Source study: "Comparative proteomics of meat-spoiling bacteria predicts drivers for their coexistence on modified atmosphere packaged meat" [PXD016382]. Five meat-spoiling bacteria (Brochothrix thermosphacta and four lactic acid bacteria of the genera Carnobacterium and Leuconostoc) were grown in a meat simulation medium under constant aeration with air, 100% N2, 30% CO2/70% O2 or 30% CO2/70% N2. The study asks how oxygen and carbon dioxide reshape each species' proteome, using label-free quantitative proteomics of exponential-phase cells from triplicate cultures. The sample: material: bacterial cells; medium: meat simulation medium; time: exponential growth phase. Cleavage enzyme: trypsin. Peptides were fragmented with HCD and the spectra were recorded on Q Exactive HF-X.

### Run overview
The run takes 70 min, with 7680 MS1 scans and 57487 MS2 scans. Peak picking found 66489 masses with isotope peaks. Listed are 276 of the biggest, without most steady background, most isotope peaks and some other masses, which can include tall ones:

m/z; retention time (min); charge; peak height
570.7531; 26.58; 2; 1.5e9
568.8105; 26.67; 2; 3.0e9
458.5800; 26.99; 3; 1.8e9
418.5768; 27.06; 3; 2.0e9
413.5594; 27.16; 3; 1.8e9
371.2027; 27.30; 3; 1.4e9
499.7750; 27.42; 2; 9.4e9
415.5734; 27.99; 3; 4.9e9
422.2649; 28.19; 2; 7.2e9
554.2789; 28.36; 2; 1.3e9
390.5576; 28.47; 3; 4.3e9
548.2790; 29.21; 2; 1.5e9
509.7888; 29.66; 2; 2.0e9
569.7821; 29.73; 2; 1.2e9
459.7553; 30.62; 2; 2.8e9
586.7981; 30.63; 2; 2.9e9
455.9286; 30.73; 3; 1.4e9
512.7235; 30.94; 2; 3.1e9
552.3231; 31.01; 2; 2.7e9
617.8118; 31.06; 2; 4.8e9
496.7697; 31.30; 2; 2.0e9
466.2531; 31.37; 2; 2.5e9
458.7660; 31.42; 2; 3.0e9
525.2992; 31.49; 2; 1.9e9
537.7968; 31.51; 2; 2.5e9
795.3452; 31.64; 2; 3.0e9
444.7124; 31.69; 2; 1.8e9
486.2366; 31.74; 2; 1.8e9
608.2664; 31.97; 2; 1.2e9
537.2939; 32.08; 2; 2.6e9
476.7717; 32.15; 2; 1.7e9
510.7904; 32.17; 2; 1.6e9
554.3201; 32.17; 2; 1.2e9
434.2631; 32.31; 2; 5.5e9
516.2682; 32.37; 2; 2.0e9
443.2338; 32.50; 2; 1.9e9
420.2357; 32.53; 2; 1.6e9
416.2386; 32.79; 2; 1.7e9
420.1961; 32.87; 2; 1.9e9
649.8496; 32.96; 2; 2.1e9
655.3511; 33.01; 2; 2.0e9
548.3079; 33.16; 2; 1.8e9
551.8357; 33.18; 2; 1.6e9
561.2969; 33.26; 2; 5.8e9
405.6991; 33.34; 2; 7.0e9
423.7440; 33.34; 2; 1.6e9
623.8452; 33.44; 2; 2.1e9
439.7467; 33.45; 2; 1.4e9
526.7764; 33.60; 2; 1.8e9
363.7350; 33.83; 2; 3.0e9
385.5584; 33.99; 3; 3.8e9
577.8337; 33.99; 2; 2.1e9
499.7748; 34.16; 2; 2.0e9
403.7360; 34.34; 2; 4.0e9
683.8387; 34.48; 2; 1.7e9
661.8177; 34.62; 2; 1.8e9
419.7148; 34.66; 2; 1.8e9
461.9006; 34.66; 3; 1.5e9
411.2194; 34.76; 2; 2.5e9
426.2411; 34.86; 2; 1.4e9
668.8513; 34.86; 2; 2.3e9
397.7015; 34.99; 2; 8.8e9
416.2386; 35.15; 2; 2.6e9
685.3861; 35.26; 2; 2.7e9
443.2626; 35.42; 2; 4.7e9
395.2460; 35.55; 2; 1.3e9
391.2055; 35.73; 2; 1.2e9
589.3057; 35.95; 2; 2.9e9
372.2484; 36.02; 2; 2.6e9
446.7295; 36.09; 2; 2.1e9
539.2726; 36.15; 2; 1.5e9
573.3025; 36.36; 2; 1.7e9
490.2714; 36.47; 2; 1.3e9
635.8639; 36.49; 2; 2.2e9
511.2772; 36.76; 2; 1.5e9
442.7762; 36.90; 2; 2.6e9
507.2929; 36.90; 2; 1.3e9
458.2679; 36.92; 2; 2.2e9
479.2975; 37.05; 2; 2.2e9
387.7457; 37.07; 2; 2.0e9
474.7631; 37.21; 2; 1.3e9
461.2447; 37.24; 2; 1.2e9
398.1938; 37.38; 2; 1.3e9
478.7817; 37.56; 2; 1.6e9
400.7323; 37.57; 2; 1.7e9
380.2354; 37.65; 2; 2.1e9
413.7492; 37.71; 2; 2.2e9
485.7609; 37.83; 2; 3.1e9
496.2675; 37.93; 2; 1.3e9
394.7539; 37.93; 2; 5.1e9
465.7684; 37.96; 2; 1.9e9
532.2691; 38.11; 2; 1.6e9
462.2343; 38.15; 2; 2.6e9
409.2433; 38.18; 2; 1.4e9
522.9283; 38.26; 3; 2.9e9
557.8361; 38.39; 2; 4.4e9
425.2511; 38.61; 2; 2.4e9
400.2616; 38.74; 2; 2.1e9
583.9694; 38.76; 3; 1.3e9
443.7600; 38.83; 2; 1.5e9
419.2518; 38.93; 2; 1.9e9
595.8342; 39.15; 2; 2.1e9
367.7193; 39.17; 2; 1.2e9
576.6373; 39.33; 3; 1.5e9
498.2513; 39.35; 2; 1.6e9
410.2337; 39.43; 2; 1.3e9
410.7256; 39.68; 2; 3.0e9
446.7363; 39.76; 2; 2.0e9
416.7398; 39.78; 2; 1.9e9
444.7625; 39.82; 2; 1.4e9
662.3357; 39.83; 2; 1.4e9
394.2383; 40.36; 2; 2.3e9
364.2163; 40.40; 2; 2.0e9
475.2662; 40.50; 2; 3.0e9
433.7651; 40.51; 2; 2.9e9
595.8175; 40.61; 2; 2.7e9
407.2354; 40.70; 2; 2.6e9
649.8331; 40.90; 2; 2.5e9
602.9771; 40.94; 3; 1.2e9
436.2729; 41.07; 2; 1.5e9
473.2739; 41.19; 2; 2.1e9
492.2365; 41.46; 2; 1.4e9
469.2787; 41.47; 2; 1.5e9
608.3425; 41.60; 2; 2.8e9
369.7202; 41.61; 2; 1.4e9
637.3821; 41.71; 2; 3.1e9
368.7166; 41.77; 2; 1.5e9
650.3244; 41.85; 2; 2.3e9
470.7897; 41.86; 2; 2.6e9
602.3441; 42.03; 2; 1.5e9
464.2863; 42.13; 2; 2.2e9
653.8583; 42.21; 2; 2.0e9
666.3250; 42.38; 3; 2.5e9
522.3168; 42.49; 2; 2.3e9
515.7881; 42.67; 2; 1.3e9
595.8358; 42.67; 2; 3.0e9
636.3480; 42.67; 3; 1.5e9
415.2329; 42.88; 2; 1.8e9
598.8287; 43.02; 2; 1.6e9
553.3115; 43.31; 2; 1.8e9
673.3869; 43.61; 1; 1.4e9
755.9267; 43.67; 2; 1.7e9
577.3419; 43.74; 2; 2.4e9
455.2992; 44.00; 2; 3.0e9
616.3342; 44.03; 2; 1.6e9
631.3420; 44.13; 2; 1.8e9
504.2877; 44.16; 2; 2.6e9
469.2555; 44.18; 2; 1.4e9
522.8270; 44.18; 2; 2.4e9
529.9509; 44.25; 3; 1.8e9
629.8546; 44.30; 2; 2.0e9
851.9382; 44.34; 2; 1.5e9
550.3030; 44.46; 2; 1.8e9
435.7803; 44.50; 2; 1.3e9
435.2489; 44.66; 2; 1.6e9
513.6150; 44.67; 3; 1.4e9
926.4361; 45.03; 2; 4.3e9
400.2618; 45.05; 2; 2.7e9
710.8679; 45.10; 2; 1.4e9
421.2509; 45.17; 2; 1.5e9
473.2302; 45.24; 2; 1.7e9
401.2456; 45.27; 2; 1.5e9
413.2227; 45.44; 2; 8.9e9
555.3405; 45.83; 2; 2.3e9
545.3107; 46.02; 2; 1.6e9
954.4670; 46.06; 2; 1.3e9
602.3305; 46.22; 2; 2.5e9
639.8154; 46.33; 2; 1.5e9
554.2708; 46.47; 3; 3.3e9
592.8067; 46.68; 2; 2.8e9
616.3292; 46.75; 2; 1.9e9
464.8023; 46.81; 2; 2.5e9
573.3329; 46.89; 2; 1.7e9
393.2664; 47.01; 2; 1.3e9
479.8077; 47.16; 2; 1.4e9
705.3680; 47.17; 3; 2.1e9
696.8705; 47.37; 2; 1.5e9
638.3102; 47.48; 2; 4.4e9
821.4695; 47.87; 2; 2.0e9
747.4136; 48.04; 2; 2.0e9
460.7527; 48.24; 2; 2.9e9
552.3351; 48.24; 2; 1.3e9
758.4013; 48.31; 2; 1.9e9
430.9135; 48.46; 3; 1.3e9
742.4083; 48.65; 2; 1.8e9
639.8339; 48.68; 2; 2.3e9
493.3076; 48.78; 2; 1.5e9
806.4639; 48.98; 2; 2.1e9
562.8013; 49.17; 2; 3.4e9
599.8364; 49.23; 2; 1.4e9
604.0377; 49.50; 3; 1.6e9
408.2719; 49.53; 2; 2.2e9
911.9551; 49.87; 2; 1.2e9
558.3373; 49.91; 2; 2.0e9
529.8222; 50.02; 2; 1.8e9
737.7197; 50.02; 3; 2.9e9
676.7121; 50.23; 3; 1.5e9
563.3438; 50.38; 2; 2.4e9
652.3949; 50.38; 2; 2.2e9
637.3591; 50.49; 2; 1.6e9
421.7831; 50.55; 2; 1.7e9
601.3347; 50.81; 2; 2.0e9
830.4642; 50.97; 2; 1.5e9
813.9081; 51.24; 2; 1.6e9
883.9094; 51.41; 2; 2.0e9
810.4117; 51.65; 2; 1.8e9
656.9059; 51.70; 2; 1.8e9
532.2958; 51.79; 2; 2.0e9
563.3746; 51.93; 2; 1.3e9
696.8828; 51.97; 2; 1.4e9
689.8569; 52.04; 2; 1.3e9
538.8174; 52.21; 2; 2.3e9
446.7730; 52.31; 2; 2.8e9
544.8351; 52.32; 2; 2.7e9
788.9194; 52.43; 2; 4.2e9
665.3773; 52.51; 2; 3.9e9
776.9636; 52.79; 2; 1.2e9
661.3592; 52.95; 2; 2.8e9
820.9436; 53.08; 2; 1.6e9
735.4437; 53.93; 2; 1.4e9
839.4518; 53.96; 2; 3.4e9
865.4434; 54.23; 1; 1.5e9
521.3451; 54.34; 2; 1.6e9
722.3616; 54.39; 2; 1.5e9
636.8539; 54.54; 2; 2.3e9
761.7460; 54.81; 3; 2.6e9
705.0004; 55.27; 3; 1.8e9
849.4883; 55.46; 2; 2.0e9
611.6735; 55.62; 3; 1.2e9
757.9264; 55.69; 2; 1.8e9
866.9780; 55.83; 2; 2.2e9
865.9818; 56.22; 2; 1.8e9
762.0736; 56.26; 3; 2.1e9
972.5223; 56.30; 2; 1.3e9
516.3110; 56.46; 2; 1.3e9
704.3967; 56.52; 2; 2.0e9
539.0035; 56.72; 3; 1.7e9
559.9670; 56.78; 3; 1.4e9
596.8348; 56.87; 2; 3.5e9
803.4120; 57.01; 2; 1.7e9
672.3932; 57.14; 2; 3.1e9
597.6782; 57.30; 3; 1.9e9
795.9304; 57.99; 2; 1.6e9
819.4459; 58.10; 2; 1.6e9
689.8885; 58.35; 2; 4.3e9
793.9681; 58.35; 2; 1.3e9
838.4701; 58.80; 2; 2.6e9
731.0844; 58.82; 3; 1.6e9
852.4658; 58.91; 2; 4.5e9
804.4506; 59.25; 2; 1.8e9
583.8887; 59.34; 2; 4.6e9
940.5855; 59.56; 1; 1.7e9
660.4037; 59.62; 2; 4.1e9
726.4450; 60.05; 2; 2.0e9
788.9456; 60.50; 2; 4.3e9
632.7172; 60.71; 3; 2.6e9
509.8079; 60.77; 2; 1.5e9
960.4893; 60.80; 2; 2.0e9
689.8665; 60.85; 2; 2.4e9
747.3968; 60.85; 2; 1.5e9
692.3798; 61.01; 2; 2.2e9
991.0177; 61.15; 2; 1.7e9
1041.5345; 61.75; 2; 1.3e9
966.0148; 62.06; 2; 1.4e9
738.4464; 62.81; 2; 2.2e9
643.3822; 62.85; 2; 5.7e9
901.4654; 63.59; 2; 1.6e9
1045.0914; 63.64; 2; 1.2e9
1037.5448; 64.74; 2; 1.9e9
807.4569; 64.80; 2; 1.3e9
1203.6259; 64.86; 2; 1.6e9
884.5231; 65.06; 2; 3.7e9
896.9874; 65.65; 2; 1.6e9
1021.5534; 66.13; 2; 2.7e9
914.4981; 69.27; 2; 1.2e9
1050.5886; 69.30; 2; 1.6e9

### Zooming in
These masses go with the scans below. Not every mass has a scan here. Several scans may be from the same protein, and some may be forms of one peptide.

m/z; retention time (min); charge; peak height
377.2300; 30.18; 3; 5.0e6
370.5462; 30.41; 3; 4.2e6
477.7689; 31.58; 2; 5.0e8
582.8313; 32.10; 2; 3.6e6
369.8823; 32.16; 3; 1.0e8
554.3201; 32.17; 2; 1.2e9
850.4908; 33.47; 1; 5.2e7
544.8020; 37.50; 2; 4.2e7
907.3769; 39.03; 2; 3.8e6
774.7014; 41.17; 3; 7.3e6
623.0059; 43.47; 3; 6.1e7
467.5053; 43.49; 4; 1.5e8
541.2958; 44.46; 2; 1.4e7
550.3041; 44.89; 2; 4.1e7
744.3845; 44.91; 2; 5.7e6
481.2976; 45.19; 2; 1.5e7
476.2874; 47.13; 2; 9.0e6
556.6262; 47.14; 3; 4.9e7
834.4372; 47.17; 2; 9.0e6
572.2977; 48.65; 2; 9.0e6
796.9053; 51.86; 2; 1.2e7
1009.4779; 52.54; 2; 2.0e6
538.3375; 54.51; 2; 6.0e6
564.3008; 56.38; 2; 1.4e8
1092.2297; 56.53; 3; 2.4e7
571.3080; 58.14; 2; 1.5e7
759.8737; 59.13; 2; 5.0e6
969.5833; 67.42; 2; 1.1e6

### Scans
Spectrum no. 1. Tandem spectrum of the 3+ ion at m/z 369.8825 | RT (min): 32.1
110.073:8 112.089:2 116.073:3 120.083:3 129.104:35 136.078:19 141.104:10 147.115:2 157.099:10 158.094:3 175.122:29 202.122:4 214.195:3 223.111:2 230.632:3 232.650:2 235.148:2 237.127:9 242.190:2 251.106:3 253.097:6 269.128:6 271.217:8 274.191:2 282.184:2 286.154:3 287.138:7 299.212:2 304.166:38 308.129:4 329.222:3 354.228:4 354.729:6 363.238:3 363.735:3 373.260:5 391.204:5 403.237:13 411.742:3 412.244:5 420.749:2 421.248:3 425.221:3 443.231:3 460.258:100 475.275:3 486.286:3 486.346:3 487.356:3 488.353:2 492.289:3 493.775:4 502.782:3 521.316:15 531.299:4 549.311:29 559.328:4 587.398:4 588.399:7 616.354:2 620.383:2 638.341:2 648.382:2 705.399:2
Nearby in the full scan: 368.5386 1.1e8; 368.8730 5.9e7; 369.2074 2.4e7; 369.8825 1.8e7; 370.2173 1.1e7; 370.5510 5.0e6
Marked peaks:
y1 +R	175.12
y2 +E	304.17
y3 +V	403.24
y3^2+	202.12
y4 +G	460.26
y4^2+	230.63
y5 +V	559.33
y6 +G	616.35
b2 +KI	242.19
b3 +S	329.22
b4 +Y	492.29
b5 +G	549.31
b6 +V	648.38
b7 +G	705.40
y1-17	158.09
y2-18	286.15
y2-17	287.14
y4-17	443.23
b5-18	531.30
a2	214.20
a5	521.32
a6	620.38
internal GV-28	129.10
internal GV	157.10
internal SY-28	223.11
internal SY	251.11
internal SYG	308.13
imm. R-17	112.09
imm. Y	136.08
Sequence: KISYGVGVER (almost certain, 99%)
From: Large ribosomal subunit protein bL19 (rplS, A0A1D2L9U0)

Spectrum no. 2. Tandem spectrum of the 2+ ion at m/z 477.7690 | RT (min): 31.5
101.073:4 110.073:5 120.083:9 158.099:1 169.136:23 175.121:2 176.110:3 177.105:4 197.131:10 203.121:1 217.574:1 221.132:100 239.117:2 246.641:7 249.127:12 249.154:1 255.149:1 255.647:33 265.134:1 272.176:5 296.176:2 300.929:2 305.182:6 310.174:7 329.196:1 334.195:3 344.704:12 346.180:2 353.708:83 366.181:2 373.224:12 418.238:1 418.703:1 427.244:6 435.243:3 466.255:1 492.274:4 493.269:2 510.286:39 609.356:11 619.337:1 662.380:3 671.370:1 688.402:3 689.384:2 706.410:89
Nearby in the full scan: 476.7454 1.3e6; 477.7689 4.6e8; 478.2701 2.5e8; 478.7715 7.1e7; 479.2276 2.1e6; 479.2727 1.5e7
Marked peaks:
y1 +R	175.12
y2 +P	272.18
y3 +T	373.22
y4 +H	510.29
y4^2+	255.65
y5 +V	609.36
y5^2+	305.18
y6 +P	706.41
y6^2+	353.71
y7^2+ +F	427.24
b2 +TF	249.13
b3 +P	346.18
y2-17	255.15
y4-18	492.27
y4-18^2+	246.64
y5-18^2+	296.18
y6-18	688.40
y6-17	689.38
y6-18^2+	344.70
y7-18^2+	418.24
a2	221.13
internal PV-28	169.14
internal PV	197.13
internal HT	239.12
internal PVH	334.20
internal PVHT	435.24
imm. H	110.07
imm. F	120.08
Sequence: TFPVHTPR (almost certain, 99%)
From: Large ribosomal subunit protein bL19 (rplS, A0A1D2L9U0)

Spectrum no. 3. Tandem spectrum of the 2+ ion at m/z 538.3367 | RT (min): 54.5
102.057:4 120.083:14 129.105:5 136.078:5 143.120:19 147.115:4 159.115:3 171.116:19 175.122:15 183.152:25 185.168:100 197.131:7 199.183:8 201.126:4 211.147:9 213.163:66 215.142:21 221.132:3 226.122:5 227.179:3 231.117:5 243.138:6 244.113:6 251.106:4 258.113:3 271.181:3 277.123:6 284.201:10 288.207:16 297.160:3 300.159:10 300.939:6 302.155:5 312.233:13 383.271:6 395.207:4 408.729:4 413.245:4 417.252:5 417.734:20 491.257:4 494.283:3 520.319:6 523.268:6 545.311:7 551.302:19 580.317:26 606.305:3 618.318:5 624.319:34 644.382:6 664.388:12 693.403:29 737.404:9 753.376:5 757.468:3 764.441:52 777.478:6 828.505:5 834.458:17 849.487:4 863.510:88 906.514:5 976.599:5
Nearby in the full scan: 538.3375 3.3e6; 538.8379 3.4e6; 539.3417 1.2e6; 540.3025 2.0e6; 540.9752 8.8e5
Marked peaks:
y1 +R	175.12
y2 +L	288.21
y3 +E	417.25
y4 +Y	580.32
y5 +L	693.40
y6 +A	764.44
y7 +V	863.51
y8 +I	976.60
b2 +VI	213.16
b3 +V	312.23
b4 +A	383.27
y2-17	271.18
a2	185.17
internal VA-28	143.12
internal VA	171.12
internal EL-28	215.14
internal EL	243.14
internal IVA	284.20
imm. E	102.06
imm. Y	136.08
Sequence: VIVALYELR (almost certain, 99%)
From: Iron ABC transporter permease (BTBSAS_10009, A0A1D2KSE5)
Apparently also in the isolation window: FTALVVVGDR (2+), giving y5 545.31, y6 644.38, y7 757.47, y8 828.51

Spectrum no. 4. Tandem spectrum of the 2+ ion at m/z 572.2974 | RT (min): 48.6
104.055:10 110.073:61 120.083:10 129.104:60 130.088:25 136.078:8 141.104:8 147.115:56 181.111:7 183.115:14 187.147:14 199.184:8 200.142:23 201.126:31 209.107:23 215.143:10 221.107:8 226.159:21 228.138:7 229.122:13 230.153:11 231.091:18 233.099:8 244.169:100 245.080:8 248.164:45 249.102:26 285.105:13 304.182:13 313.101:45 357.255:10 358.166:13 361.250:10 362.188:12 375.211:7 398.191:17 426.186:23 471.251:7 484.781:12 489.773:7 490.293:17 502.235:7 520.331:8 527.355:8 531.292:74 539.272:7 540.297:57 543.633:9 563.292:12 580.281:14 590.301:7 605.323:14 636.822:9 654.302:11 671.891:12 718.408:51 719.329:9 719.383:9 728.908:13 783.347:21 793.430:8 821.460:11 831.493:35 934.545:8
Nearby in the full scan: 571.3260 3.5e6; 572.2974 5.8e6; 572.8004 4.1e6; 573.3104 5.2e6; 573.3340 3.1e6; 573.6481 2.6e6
Marked peaks:
y1 +K	147.12
y2 +T	248.16
y3 +I	361.25
y4 +E	490.29
y5 +D	605.32
y6 +L	718.41
y7 +I	831.49
y8^2+ +H	484.78
b2 +[+27.9949]-M[+15.9949]H	313.10
b3 +I	426.19
b4 +L	539.27
b5 +D	654.30
b6 +E	783.35
y1-18	129.10
y1-17	130.09
y2-18	230.15
b2-64	249.10
b3-64	362.19
b5-64	590.30
a2	285.11
a3	398.19
precursor-64^2+	540.30
precursor-18^2+	563.29
internal LDE	358.17
internal ILDE	471.25
imm. M	104.06
imm. H	110.07
Sequence: [+27.9949]-M[+15.9949]HILDEITK (highly likely, 90%)
From: Large ribosomal subunit protein bL19 (rplS, A0A1D2L9U0)

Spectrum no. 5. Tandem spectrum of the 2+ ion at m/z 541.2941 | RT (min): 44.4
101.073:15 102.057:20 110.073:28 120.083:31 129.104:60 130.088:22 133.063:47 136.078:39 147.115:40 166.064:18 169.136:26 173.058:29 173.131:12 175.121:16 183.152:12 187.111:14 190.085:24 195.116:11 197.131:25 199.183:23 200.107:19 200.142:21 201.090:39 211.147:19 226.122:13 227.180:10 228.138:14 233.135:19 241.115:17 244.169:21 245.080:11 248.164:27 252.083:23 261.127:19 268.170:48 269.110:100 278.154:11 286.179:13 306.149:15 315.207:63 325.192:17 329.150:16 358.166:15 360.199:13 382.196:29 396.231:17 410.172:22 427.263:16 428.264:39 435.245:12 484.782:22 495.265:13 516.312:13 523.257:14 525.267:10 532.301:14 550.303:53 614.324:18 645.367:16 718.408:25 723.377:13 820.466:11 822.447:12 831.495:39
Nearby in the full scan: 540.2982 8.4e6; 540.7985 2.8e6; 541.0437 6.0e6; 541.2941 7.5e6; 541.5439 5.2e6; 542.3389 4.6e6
Marked peaks:
y1 +K	147.12
y2 +T	248.16
b2 +MH	269.11
b3 +I	382.20
y1-18	129.10
y1-17	130.09
a2	241.12
imm. E	102.06
imm. H	110.07
Sequence: MHILD[-18.0106]EITK (about even, 60%); MHILDE[-18.0106]ITK (less likely, 25%)
From: Large ribosomal subunit protein bL19 (rplS, A0A1D2L9U0)

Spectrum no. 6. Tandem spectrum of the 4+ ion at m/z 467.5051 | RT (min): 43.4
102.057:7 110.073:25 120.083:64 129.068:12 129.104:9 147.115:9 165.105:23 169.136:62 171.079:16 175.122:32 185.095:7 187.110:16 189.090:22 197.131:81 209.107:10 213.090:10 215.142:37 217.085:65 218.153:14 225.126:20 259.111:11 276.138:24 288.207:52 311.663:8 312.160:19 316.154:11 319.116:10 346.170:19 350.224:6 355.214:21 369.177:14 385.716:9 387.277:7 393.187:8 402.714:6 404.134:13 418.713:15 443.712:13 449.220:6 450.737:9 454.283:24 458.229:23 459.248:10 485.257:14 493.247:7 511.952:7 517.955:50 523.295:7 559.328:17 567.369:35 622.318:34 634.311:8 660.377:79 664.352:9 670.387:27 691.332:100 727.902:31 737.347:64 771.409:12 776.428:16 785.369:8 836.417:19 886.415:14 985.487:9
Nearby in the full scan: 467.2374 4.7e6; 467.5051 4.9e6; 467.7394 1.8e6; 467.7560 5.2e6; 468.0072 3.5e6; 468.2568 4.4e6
Marked peaks:
y1 +K	147.12
y2 +A	218.15
y3 +H	355.21
y4 +V	454.28
y5 +I	567.37
y12^2+	670.39
y13^2+ +D	727.90
y14^2+ +P	776.43
y14^3+	517.96
b2 +TD	217.09
b3 +V	316.15
b9	985.49
b9^2+	493.25
y1-18	129.10
a2	189.09
internal DVP	312.16
internal IVH	350.22
imm. H	110.07
imm. F	120.08
Sequence: TDVPDFRPGDTVIVHAK (almost certain, 99%)
From: Large ribosomal subunit protein bL19 (rplS, A0A1D2L9U0)

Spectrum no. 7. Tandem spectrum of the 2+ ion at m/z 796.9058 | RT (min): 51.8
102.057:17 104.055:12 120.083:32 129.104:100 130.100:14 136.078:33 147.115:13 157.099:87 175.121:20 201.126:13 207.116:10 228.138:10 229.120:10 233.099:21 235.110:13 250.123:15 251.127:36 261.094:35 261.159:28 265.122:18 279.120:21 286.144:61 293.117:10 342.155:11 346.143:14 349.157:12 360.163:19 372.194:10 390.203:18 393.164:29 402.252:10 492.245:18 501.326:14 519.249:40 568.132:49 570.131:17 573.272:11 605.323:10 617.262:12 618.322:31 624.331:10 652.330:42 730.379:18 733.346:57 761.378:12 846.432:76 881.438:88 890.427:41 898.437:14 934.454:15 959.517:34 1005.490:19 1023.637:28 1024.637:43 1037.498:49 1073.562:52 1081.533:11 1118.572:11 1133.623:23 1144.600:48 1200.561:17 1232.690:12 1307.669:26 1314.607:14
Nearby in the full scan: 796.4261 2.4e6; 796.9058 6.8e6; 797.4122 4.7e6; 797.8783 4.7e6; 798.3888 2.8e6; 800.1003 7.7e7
Marked peaks:
y1 +K	147.12
y2 +N	261.16
y3 +E	390.20
y4 +E	519.25
y5 +V	618.32
y6 +D	733.35
y7 +L	846.43
y8 +L	959.52
y9 +N	1073.56
y10 +A	1144.60
y11 +Y	1307.67
b2 +GV	157.10
b3 +E	286.14
y3-18	372.19
b6-17	617.26
a2	129.10
internal VE-28	201.13
internal YA-28	207.12
internal NL	228.14
internal VE	229.12
internal YA	235.11
internal EY-28	265.12
internal EY	293.12
internal YAN	349.16
imm. E	102.06
imm. Y	136.08
Sequence: GVEYANLLDVEENK (almost certain, 99%)
From: ABC transporter permease (BTBSAS_50134, A0A1D2LMK8)

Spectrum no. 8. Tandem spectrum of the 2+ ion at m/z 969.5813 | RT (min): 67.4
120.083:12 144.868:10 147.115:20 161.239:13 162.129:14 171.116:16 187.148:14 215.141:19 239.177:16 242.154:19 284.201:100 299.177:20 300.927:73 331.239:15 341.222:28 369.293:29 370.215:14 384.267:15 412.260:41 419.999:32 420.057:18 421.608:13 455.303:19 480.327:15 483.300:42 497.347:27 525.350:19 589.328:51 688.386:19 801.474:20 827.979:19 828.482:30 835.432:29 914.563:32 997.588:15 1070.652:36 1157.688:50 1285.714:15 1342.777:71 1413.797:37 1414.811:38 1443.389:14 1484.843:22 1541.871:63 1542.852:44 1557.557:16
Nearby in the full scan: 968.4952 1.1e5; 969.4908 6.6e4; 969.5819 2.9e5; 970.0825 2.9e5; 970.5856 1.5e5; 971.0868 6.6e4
Marked peaks:
y1 +K	147.12
y3 +AL	331.24
y5 +EE	589.33
y6 +V	688.39
y7 +L	801.47
y8 +L	914.56
y10 +GV	1070.65
y11 +S	1157.69
y12 +Q	1285.71
y13 +G	1342.78
y14 +A	1413.80
y15 +A	1484.84
y16 +G	1541.87
y17^2+ +I	827.98
b2 +IG	171.12
b3 +I	284.20
b6 +IGA	525.35
a6	497.35
internal IGA	242.15
internal GIIG	341.22
y17^2+ M+1	828.48
y14 M+1	1414.81
Sequence: IGIIGAAGQSGVLLVEEALK (almost certain, 99%)
From: NADH-flavin reductase (BTBSAS_80018, A0A1D2KRD8)

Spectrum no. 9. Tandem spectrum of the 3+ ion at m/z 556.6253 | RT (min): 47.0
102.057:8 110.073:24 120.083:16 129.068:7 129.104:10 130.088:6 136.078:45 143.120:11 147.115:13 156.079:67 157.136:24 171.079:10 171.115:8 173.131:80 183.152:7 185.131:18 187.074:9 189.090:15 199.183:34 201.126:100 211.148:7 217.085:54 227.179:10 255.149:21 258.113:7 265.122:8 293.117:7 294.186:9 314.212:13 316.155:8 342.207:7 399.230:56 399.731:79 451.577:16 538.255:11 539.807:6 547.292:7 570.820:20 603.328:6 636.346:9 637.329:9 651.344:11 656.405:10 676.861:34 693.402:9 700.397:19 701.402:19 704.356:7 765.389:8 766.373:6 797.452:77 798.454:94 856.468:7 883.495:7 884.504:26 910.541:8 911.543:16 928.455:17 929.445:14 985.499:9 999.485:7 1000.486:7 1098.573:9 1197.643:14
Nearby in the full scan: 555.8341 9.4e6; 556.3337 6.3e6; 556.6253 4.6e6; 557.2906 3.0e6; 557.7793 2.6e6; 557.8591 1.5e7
Relative to scan 6, the neutral mass is about 199.14 Da lighter. Recurring here: that scan's b2 and b3. Moved by the same mass, divided by the ion's charge: scan 6's y3 to 156.08 (y1 here), y4 to 255.15 (y2 here), y12^2+ to 570.82 (y10^2+ here), y14^2+ to 676.86 (y12^2+ here), y14^3+ to 451.58 (y12^3+ here).
Marked peaks:
y1 +H	156.08
y2 +V	255.15
y10^2+	570.82
y12^2+ +PD	676.86
y12^3+	451.58
b2 +TD	217.09
b3 +V	316.16
a2	189.09
internal TVI	314.21
imm. H	110.07
imm. F	120.08
Sequence: TDVPDFRPGDTVIVH (highly likely, 90%)
From: Large ribosomal subunit protein bL19 (rplS, A0A1D2L9U0)

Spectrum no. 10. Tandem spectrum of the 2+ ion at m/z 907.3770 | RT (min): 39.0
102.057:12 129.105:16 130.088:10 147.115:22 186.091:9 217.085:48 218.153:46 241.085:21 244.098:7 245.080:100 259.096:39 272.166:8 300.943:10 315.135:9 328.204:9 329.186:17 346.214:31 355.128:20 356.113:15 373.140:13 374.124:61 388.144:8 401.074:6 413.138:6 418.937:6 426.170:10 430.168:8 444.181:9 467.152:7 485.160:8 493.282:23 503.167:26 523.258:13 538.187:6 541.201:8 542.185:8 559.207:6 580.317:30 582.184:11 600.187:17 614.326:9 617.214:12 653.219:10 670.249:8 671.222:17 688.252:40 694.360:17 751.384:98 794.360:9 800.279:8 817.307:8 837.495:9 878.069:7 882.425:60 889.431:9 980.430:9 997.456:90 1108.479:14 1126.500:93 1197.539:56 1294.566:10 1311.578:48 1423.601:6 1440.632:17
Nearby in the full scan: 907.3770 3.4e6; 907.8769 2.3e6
Marked peaks:
y1 +K	147.12
y2 +A	218.15
y3 +Q	346.21
y4 +F	493.28
y5 +S	580.32
y6 +N	694.36
y7 +G	751.38
y8 +M	882.43
y9 +D	997.46
y10 +E	1126.50
y11 +A	1197.54
y12 +N	1311.58
y13 +E	1440.63
b2 +DE	245.08
b3 +E	374.12
b4 +E	503.17
b5 +N	617.21
b6 +A	688.25
y1-18	129.11
y1-17	130.09
y3-18	328.20
y3-17	329.19
y9-17	980.43
y10-18	1108.48
y12-17	1294.57
y13-17	1423.60
b3-18	356.11
b4-18	485.16
b5-17	600.19
b6-17	671.22
a2	217.09
internal NA	186.09
internal EE-18	241.09
internal EN	244.10
internal EE	259.10
internal ENA	315.14
internal EEN-18	355.13
internal EEN	373.14
internal EENA	444.18
imm. E	102.06
Sequence: DEEENAEDMGNSFQAK (almost certain, 99%)
From: ABC transporter permease (BTBSAS_50134, A0A1D2LMK8)

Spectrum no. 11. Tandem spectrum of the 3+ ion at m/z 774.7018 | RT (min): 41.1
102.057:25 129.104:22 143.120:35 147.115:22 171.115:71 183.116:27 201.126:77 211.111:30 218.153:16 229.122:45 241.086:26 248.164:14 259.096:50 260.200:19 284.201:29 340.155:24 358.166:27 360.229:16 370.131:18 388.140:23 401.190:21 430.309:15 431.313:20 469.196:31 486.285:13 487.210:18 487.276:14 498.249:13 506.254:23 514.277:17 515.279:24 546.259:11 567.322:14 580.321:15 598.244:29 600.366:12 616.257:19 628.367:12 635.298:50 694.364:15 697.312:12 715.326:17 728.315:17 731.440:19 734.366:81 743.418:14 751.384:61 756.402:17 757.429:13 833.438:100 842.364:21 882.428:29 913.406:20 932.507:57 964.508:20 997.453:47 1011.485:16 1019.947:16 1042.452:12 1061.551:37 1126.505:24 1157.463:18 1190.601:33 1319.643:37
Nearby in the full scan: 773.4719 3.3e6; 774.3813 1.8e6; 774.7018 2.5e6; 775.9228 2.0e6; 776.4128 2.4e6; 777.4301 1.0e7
Against scan 10, this peptide measures about 508.34 Da heavier. Shared peaks include that scan's y1, y2, y5, y6, y7, y8, y9 and y10.
Marked peaks:
y1 +K	147.12
y2 +A	218.15
y5 +SFQ	580.32
y6 +N	694.36
y7 +G	751.38
y8 +M	882.43
y9 +D	997.45
y10 +E	1126.51
y18^2+	1019.95
b2 +AV	171.12
b3 +I	284.20
b9^2+	506.25
y1-18	129.10
y2-17	201.13
a2	143.12
internal EEE-18	370.13
internal EEE	388.14
internal PKDEEE	728.32
imm. E	102.06
Sequence: AVIPKDEEENAEDMGNSFQAK (almost certain, 99%)
From: ABC transporter permease (BTBSAS_50134, A0A1D2LMK8)

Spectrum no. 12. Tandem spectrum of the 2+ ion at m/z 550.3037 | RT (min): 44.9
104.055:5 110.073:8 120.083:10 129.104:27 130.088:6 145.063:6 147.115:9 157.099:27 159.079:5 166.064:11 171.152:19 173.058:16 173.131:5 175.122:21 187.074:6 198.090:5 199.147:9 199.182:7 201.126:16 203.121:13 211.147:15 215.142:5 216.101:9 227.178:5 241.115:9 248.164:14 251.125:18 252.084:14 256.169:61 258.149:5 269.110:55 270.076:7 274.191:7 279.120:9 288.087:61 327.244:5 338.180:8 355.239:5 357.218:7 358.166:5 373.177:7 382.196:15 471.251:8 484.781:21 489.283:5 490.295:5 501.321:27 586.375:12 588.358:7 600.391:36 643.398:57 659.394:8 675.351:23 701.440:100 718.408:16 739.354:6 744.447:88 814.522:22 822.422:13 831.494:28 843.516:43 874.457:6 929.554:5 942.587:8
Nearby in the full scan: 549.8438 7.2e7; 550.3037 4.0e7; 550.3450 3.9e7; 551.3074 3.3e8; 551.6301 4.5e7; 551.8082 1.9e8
Compared with scan 4, the neutral mass is about 43.99 Da lighter. Shared peaks include that scan's y1, y2, y4, y6, y7 and y8^2+. Moved by the same mass: scan 4's b2 to 269.11, b3 to 382.20, b6 to 739.35.
Marked peaks:
y1 +K	147.12
y2 +T	248.16
y4 +EI	490.30
y6 +LD	718.41
y7 +I	831.49
y8^2+ +H	484.78
b2 +MH	269.11
b3 +I	382.20
b6 +LDE	739.35
y1-18	129.10
y1-17	130.09
a2	241.12
imm. M	104.06
imm. H	110.07
Sequence: MHILDEITK (almost certain, 99%)
From: Large ribosomal subunit protein bL19 (rplS, A0A1D2L9U0)
Apparently also in the isolation window: GVVVTGGGALLR (2+), giving b2 157.10, y1 175.12, b3 256.17, b4 355.24, y6 586.38, y7 643.40, y8 744.45, y9 843.52, y10 942.59

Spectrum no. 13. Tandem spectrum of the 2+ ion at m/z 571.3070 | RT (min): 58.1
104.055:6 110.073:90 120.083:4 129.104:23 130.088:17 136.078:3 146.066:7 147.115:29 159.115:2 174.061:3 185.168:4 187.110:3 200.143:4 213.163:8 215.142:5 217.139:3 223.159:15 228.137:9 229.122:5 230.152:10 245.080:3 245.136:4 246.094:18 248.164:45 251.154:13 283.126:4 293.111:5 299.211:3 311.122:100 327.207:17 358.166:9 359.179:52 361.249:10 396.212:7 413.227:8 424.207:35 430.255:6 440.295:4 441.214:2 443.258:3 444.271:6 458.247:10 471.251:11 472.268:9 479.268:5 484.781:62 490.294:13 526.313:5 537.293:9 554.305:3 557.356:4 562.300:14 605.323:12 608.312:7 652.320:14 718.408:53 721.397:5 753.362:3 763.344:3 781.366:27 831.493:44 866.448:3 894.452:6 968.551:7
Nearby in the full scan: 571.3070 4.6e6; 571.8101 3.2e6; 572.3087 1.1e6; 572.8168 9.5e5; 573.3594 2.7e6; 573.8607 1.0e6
Relative to scan 12, the neutral mass is about 42.01 Da heavier. The peaks in common include scan 12's y1, y2, y4, y6, y7 and y8^2+. Moved by the same mass: that scan's b2 to 311.12, b3 to 424.21, b6 to 781.37.
Marked peaks:
y1 +K	147.12
y2 +T	248.16
y3 +I	361.25
y4 +E	490.29
y5 +D	605.32
y6 +L	718.41
y7 +I	831.49
y8 +H	968.55
y8^2+	484.78
b1 +[+42.0106]-M	174.06
b2 +H	311.12
b3 +I	424.21
b4 +L	537.29
b5 +D	652.32
b6 +E	781.37
b7 +I	894.45
y1-18	129.10
y1-17	130.09
y2-18	230.15
b2-18	293.11
a1	146.07
a2	283.13
a3	396.21
precursor-18^2+	562.30
internal IT	215.14
internal HI-28	223.16
internal LD	229.12
internal DE	245.08
internal HI	251.15
internal LDE	358.17
internal ILDE	471.25
internal HILD	479.27
imm. M	104.06
imm. H	110.07
Sequence: [+42.0106]-MHILDEITK (almost certain, 99%)
From: Large ribosomal subunit protein bL19 (rplS, A0A1D2L9U0)

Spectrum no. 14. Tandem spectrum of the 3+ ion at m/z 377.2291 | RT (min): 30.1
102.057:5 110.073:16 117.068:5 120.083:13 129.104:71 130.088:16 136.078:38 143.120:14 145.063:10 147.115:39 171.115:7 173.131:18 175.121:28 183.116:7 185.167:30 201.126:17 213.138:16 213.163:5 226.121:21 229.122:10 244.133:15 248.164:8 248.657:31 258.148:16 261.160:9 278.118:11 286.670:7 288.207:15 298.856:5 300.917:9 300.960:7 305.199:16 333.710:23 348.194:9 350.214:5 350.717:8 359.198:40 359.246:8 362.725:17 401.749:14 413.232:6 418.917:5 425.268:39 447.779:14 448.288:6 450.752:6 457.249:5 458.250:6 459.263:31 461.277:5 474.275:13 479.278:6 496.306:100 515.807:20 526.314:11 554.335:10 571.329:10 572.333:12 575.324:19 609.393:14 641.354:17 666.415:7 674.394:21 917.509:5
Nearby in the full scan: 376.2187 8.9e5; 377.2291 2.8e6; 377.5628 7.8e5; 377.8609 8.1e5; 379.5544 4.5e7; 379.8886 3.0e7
Marked peaks:
y1 +K	147.12
y2 +N	261.16
y3 +S	348.19
y4 +I	461.28
y5 +N	575.32
y6 +V	674.39
y7^2+ +K	401.75
y8^2+ +D	459.26
y9^2+ +I	515.81
b2 +VI	213.16
y1-18	129.10
y1-17	130.09
y2-17	244.13
y8-17^2+	450.75
a2	185.17
internal DKVN	457.25
Sequence: VIDKVNISNK (almost certain, 99%)
From: DUF2089 domain-containing protein (CNY62_01400, A0A1D2KSX0)

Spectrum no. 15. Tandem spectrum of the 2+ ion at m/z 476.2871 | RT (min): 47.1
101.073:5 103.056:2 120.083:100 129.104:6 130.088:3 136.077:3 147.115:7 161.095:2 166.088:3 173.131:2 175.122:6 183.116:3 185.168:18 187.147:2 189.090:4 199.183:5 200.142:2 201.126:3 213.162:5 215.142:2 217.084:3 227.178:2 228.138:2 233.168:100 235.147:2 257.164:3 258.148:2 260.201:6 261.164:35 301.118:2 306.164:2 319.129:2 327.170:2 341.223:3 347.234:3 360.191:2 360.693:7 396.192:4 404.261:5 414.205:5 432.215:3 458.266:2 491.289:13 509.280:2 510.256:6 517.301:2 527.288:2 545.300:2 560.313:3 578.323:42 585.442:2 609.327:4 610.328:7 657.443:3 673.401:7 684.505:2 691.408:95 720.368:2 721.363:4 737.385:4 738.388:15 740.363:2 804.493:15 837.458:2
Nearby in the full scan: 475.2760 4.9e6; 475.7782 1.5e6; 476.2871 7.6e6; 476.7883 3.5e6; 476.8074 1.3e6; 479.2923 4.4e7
Marked peaks:
y1 +K	147.12
y2 +L	260.20
y3 +S	347.23
y5 +SG	491.29
y6 +S	578.32
y7 +L	691.41
y8 +L	804.49
b2 +FL	261.16
y1-18	129.10
y1-17	130.09
y6-18	560.31
y7-18	673.40
a2	233.17
internal LS-28	173.13
internal LS-18	183.12
internal LL-28	199.18
internal LS	201.13
internal LL	227.18
internal GSL	258.15
internal SSGS	319.13
imm. F	120.08
Sequence: FLLSSGSLK (almost certain, 99%)
From: DUF2089 domain-containing protein (CNY62_01400, A0A1D2KSX0)
Apparently also in the isolation window: LVQVGFMR (2+), giving y1 175.12, b2 213.16, y2 306.16, b3 341.22, y4 510.26, y5 609.33, y6 737.39

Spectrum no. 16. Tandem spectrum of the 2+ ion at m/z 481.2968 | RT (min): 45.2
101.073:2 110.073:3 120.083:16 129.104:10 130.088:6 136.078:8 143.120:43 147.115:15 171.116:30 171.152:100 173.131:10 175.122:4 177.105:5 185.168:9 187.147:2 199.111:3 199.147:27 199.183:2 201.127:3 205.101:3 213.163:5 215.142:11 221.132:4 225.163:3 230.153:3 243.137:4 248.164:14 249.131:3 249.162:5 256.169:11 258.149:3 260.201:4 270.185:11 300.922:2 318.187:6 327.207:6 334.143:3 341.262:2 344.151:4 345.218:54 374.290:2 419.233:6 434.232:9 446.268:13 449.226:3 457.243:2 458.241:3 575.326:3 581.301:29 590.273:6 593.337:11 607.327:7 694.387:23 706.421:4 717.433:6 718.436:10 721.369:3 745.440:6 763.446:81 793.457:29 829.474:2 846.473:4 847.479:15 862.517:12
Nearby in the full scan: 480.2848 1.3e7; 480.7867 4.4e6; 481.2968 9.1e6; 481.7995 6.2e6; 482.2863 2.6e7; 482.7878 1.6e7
Marked peaks:
y1 +K	147.12
y2 +T	248.16
y3 +P	345.22
y4 +T	446.27
y5 +F	593.34
y6 +L	706.42
y7 +G	763.45
y8 +V	862.52
b2 +VV	199.15
b3 +G	256.17
y1-18	129.10
y1-17	130.09
y2-18	230.15
y3-18	327.21
y5-18	575.33
y7-18	745.44
a2	171.15
internal TP	199.11
internal GLF	318.19
internal GLFT	419.23
imm. F	120.08
Sequence: VVGLFTPTK (almost certain, 99%)
From: ABC transporter permease (BTBSAS_50134, A0A1D2LMK8)
Apparently also in the isolation window: AVVLFGETK (2+), giving b2 171.12, b3 270.19, y4 434.23, y5 581.30, y6 694.39, y7 793.46

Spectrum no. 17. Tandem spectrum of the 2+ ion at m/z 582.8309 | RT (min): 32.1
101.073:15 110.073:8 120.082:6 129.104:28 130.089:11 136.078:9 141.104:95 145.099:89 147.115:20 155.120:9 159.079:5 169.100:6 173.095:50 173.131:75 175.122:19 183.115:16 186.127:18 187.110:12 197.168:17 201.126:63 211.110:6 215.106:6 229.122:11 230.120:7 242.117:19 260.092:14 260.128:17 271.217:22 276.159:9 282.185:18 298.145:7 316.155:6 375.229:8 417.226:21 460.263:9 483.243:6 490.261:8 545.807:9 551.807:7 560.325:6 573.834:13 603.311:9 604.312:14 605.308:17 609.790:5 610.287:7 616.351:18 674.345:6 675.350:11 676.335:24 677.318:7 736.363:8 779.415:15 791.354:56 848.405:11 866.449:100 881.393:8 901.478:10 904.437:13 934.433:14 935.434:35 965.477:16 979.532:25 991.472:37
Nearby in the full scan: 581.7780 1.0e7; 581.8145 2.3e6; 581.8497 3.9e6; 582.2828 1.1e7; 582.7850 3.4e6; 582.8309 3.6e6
Relative to scan 1, this peptide measures about 57.02 Da heavier. Recurring here: that scan's y1, y4 and y6.
Marked peaks:
y1 +R	175.12
y4 +GVE	460.26
y6 +GV	616.35
y7 +Y	779.42
y8 +S	866.45
y9 +I	979.53
b1 +[+57.0215]-K	186.13
b2-17	282.19
a2	271.22
imm. Y	136.08
Sequence: [+57.0215]-KISYGVGVER (highly likely, 90%)
From: Large ribosomal subunit protein bL19 (rplS, A0A1D2L9U0)

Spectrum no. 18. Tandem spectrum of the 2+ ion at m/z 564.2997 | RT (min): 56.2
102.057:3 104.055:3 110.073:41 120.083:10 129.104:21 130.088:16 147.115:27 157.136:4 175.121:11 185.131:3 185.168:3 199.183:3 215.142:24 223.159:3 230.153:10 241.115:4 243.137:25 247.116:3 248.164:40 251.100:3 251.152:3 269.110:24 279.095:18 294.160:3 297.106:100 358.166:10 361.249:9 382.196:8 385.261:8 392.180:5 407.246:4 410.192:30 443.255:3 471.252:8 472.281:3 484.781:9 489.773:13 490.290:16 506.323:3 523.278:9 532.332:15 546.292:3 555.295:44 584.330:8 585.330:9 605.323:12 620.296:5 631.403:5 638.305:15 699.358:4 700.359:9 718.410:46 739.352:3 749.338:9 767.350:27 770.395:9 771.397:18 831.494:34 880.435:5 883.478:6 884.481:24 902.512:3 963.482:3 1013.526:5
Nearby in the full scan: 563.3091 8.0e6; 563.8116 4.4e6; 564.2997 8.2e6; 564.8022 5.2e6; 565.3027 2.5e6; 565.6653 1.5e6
Relative to scan 4, the neutral mass is about 16.00 Da lighter. The peaks in common include that scan's y1, y2, y3, y4, y5, y6, y7 and y8^2+. Moved by the same mass: scan 4's b2 to 297.11, b3 to 410.19, b4 to 523.28, b5 to 638.31, b6 to 767.35.
Marked peaks:
y1 +K	147.12
y2 +T	248.16
y3 +I	361.25
y4 +E	490.29
y5 +D	605.32
y6 +L	718.41
y7 +I	831.49
y8^2+ +H	484.78
b2 +[+27.9949]-MH	297.11
b3 +I	410.19
b4 +L	523.28
b5 +D	638.31
b6 +E	767.35
b7 +I	880.44
y1-18	129.10
y1-17	130.09
y2-18	230.15
y4-18	472.28
y5-18^2+	294.16
y7-18^2+	407.25
b2-18	279.10
b3-18	392.18
b5-18	620.30
b6-18	749.34
b8-18	963.48
a2	269.11
a3	382.20
a6	739.35
precursor-18^2+	555.30
internal IT	215.14
internal HI-28	223.16
internal EI	243.14
internal HI	251.15
internal LDE	358.17
internal ILDE	471.25
imm. E	102.06
imm. M	104.06
imm. H	110.07
Sequence: [+27.9949]-MHILDEITK (highly likely, 90%)
From: Large ribosomal subunit protein bL19 (rplS, A0A1D2L9U0)

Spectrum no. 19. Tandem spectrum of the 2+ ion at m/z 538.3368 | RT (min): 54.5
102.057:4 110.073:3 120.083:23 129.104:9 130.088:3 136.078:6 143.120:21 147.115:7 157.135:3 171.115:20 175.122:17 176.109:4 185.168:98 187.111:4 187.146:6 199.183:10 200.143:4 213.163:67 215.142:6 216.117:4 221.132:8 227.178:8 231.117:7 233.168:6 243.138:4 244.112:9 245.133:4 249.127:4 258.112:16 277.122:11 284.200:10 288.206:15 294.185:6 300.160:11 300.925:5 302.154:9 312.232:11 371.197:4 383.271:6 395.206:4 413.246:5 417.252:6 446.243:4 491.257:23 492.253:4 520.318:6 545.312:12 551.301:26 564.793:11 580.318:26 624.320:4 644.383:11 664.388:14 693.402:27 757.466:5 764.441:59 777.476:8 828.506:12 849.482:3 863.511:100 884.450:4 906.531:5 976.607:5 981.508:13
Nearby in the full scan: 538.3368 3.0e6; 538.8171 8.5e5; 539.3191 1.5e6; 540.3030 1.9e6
The same precursor as scan 3 and at about the same time. Shared peaks include scan 3's b4, y1, y2, y3, y4, y5, y6 and y7.
Marked peaks:
y1 +R	175.12
y2 +L	288.21
y3 +E	417.25
y4 +Y	580.32
y5 +L	693.40
y6 +A	764.44
y7 +V	863.51
b2 +VI	213.16
b3 +V	312.23
b4 +A	383.27
a2	185.17
internal VA-28	143.12
internal VA	171.12
internal EL-28	215.14
internal EL	243.14
internal IVA	284.20
imm. E	102.06
imm. Y	136.08
Sequence: VIVALYELR (almost certain, 99%)
From: Iron ABC transporter permease (BTBSAS_10009, A0A1D2KSE5)
Apparently also in the isolation window: FTALVVVGDR (2+), giving b2 249.13, y4 446.24, y5 545.31, y6 644.38, y7 757.47, y8 828.51

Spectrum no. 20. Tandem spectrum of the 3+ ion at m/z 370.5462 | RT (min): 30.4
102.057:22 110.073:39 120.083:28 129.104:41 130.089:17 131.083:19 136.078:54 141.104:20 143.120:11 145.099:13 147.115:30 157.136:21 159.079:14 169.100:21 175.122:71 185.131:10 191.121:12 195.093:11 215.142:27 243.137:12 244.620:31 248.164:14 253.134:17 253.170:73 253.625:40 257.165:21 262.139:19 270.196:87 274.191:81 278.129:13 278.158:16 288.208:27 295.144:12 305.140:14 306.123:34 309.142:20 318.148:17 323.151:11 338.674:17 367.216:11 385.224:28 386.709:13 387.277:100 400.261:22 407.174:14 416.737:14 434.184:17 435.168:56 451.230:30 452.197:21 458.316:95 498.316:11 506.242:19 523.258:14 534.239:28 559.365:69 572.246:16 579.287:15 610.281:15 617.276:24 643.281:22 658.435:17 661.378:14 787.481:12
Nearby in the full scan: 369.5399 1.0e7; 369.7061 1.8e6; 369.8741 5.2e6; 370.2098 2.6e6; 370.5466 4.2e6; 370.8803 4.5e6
Marked peaks:
y1 +R	175.12
y2 +V	274.19
y3 +I	387.28
y4 +A	458.32
y5 +T	559.37
y6 +V	658.44
y7 +E	787.48
b3 +QGH	323.15
b4 +E	452.20
y2-17	257.17
b3-18	305.14
b3-17	306.12
b4-18	434.18
b4-17	435.17
b5-17	534.24
b6-17^2+	318.15
internal AI-28	157.14
internal AI	185.13
imm. E	102.06
imm. H	110.07
Sequence: QGHEVTAIVR (almost certain, 99%)
From: NADH-flavin reductase (BTBSAS_80018, A0A1D2KRD8)

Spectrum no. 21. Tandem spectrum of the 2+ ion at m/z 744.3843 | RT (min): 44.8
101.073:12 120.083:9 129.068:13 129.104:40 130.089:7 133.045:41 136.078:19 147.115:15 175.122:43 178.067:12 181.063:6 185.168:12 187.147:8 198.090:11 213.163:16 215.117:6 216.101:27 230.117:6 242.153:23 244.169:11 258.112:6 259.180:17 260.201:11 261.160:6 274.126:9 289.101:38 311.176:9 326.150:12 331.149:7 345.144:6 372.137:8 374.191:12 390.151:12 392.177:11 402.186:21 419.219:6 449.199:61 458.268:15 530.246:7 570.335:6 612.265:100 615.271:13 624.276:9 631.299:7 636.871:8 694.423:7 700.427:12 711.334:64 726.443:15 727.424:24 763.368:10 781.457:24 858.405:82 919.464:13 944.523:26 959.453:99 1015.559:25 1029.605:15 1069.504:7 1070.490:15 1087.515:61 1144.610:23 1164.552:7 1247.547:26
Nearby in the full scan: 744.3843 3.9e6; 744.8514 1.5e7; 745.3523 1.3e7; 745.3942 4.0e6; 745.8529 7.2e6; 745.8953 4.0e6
Marked peaks:
y1 +K	147.12
y2 +I	260.20
y6	694.42
y7 +S	781.46
y8 +Y	944.52
y9 +A	1015.56
y10 +E	1144.61
b2 +GA	129.07
b3 +S	216.10
y1-18	129.10
y1-17	130.09
b3-18	198.09
b4-18	326.15
a2	101.07
imm. F	120.08
imm. Y	136.08
Sequence: GASQEAYSSTFVIK (almost certain, 99%)
From: ABC transporter permease (BTBSAS_50134, A0A1D2LMK8)

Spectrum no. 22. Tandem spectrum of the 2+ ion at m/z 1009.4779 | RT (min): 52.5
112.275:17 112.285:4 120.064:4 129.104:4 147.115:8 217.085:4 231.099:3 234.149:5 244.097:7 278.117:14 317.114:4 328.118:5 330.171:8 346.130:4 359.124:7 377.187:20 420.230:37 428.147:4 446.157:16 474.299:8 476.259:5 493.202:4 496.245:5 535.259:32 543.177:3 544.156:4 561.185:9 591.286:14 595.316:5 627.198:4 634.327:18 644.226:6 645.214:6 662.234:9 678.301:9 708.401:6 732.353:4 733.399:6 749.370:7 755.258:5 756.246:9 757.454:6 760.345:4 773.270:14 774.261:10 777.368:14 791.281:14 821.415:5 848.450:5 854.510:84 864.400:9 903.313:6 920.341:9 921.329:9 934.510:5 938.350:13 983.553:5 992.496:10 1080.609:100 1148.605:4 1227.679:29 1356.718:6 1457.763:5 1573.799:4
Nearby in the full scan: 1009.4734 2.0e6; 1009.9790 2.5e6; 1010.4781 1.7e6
Marked peaks:
y1 +K	147.12
y4 +DVI	474.30
y7 +PSV	757.45
y8 +P	854.51
y9 +E	983.55
y10 +P	1080.61
y11 +F	1227.68
y12 +E	1356.72
y13 +T	1457.76
b3 +DSN	317.11
b4 +E	446.16
b5 +D	561.19
b6 +T	662.23
b7 +E	791.28
b8 +F	938.35
y1-18	129.10
b4-18	428.15
b5-18	543.18
b5-17	544.16
b6-18	644.23
b6-17	645.21
b7-18	773.27
b7-17	774.26
b8-18	920.34
b8-17	921.33
internal DT	217.09
internal TE	231.10
internal NE	244.10
internal EDT-18	328.12
internal EDT	346.13
internal NED	359.12
internal DTEF	493.20
internal PPSVD	496.25
internal PPSVDV	595.32
Sequence: DSNEDTEFPEPPSVDVIK (almost certain, 99%)
From: ABC transporter permease (BTBSAS_50134, A0A1D2LMK8)

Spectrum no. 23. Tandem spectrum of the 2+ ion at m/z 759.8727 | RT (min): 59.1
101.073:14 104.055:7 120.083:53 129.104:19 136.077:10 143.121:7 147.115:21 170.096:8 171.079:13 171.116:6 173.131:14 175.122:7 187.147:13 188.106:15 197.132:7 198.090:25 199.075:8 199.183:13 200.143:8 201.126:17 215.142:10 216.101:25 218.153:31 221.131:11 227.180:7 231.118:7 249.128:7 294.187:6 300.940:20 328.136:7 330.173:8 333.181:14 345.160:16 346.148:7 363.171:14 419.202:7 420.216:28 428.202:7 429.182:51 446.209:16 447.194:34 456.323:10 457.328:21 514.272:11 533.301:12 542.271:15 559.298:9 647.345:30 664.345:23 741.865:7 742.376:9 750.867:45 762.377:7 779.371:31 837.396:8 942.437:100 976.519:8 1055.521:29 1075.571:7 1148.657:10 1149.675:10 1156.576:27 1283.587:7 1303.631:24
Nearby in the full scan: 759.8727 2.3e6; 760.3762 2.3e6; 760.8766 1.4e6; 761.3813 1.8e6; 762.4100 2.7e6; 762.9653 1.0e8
Marked peaks:
y1 +K	147.12
y2 +A	218.15
y3 +D	333.18
y4 +S	420.22
y5 +L	533.30
y6 +M	664.35
y7 +D	779.37
y8 +Y	942.44
y9 +I	1055.52
y10 +T	1156.58
y11 +F	1303.63
b2 +QS	216.10
b3 +F	363.17
y1-18	129.10
y2-18	200.14
y2-17	201.13
b2-18	198.09
b2-17	199.08
b3-18	345.16
b3-17	346.15
b4-18	446.21
b4-17	447.19
b5-18	559.30
b7-18	837.40
b11-18	1283.59
a1	101.07
a2	188.11
precursor-18^2+	750.87
internal TI-28	187.15
internal TI-18	197.13
internal TI	215.14
internal FT-28	221.13
internal FT-18	231.12
internal FT	249.13
imm. M	104.06
imm. F	120.08
imm. Y	136.08
Sequence: QSFTIYDMLSDAK (almost certain, 99%)
From: Uncharacterized protein (BTBSAS_20257, A0A2X0S1Y2)

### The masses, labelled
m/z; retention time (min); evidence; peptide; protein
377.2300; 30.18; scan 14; VIDKVNISNK; DUF2089 domain-containing protein (A0A1D2KSX0)
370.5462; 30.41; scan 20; QGHEVTAIVR; NADH-flavin reductase (A0A1D2KRD8)
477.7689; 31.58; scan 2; TFPVHTPR; rplS
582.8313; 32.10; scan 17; [+57.0215]-KISYGVGVER; rplS
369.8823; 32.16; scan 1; KISYGVGVER; rplS
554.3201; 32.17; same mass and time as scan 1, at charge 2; KISYGVGVER; rplS
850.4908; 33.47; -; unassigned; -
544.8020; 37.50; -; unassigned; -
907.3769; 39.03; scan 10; DEEENAEDMGNSFQAK; ABC transporter permease (A0A1D2LMK8)
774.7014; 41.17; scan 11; AVIPKDEEENAEDMGNSFQAK; ABC transporter permease (A0A1D2LMK8)
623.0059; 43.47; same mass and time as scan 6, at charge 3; TDVPDFRPGDTVIVHAK; rplS
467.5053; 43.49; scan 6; TDVPDFRPGDTVIVHAK; rplS
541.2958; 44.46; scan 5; MHILD[-18.0106]EITK (site uncertain); rplS
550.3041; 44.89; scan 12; MHILDEITK; rplS
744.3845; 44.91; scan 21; GASQEAYSSTFVIK; ABC transporter permease (A0A1D2LMK8)
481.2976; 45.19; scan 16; VVGLFTPTK; ABC transporter permease (A0A1D2LMK8)
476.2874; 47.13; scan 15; FLLSSGSLK; DUF2089 domain-containing protein (A0A1D2KSX0)
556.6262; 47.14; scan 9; TDVPDFRPGDTVIVH; rplS
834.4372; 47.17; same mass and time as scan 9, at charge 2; TDVPDFRPGDTVIVH; rplS
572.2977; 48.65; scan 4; [+27.9949]-M[+15.9949]HILDEITK; rplS
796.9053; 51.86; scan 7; GVEYANLLDVEENK; ABC transporter permease (A0A1D2LMK8)
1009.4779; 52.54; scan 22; DSNEDTEFPEPPSVDVIK; ABC transporter permease (A0A1D2LMK8)
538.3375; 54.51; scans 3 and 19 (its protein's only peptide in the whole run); VIVALYELR; Iron ABC transporter permease (A0A1D2KSE5) (rests on one peptide)
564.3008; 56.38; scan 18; [+27.9949]-MHILDEITK; rplS
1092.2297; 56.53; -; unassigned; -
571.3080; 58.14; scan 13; [+42.0106]-MHILDEITK; rplS
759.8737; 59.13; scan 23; QSFTIYDMLSDAK; Uncharacterized protein (A0A2X0S1Y2)
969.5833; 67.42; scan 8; IGIIGAAGQSGVLLVEEALK; NADH-flavin reductase (A0A1D2KRD8)

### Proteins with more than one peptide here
- Scans 1, 2, 4, 5, 6, 9, 12, 13, 17 and 18: 5 peptides of Large ribosomal subunit protein bL19 (rplS, A0A1D2L9U0). These scans cover residues 1-9, 14-30 and 62-79 of its 114 residues.
- Scans 7, 10, 11, 16, 21 and 22: 6 peptides of ABC transporter permease (BTBSAS_50134, A0A1D2LMK8). These scans cover residues 72-89, 115-149, 216-224 and 290-303 of its 499 residues.
- Scans 8 and 20: 2 peptides of NADH-flavin reductase (BTBSAS_80018, A0A1D2KRD8). These scans cover residues 3-32 of its 210 residues.
- Scans 14 and 15: 2 peptides of DUF2089 domain-containing protein (CNY62_01400, A0A1D2KSX0). These scans cover residues 18-26 and 46-55 of its 94 residues.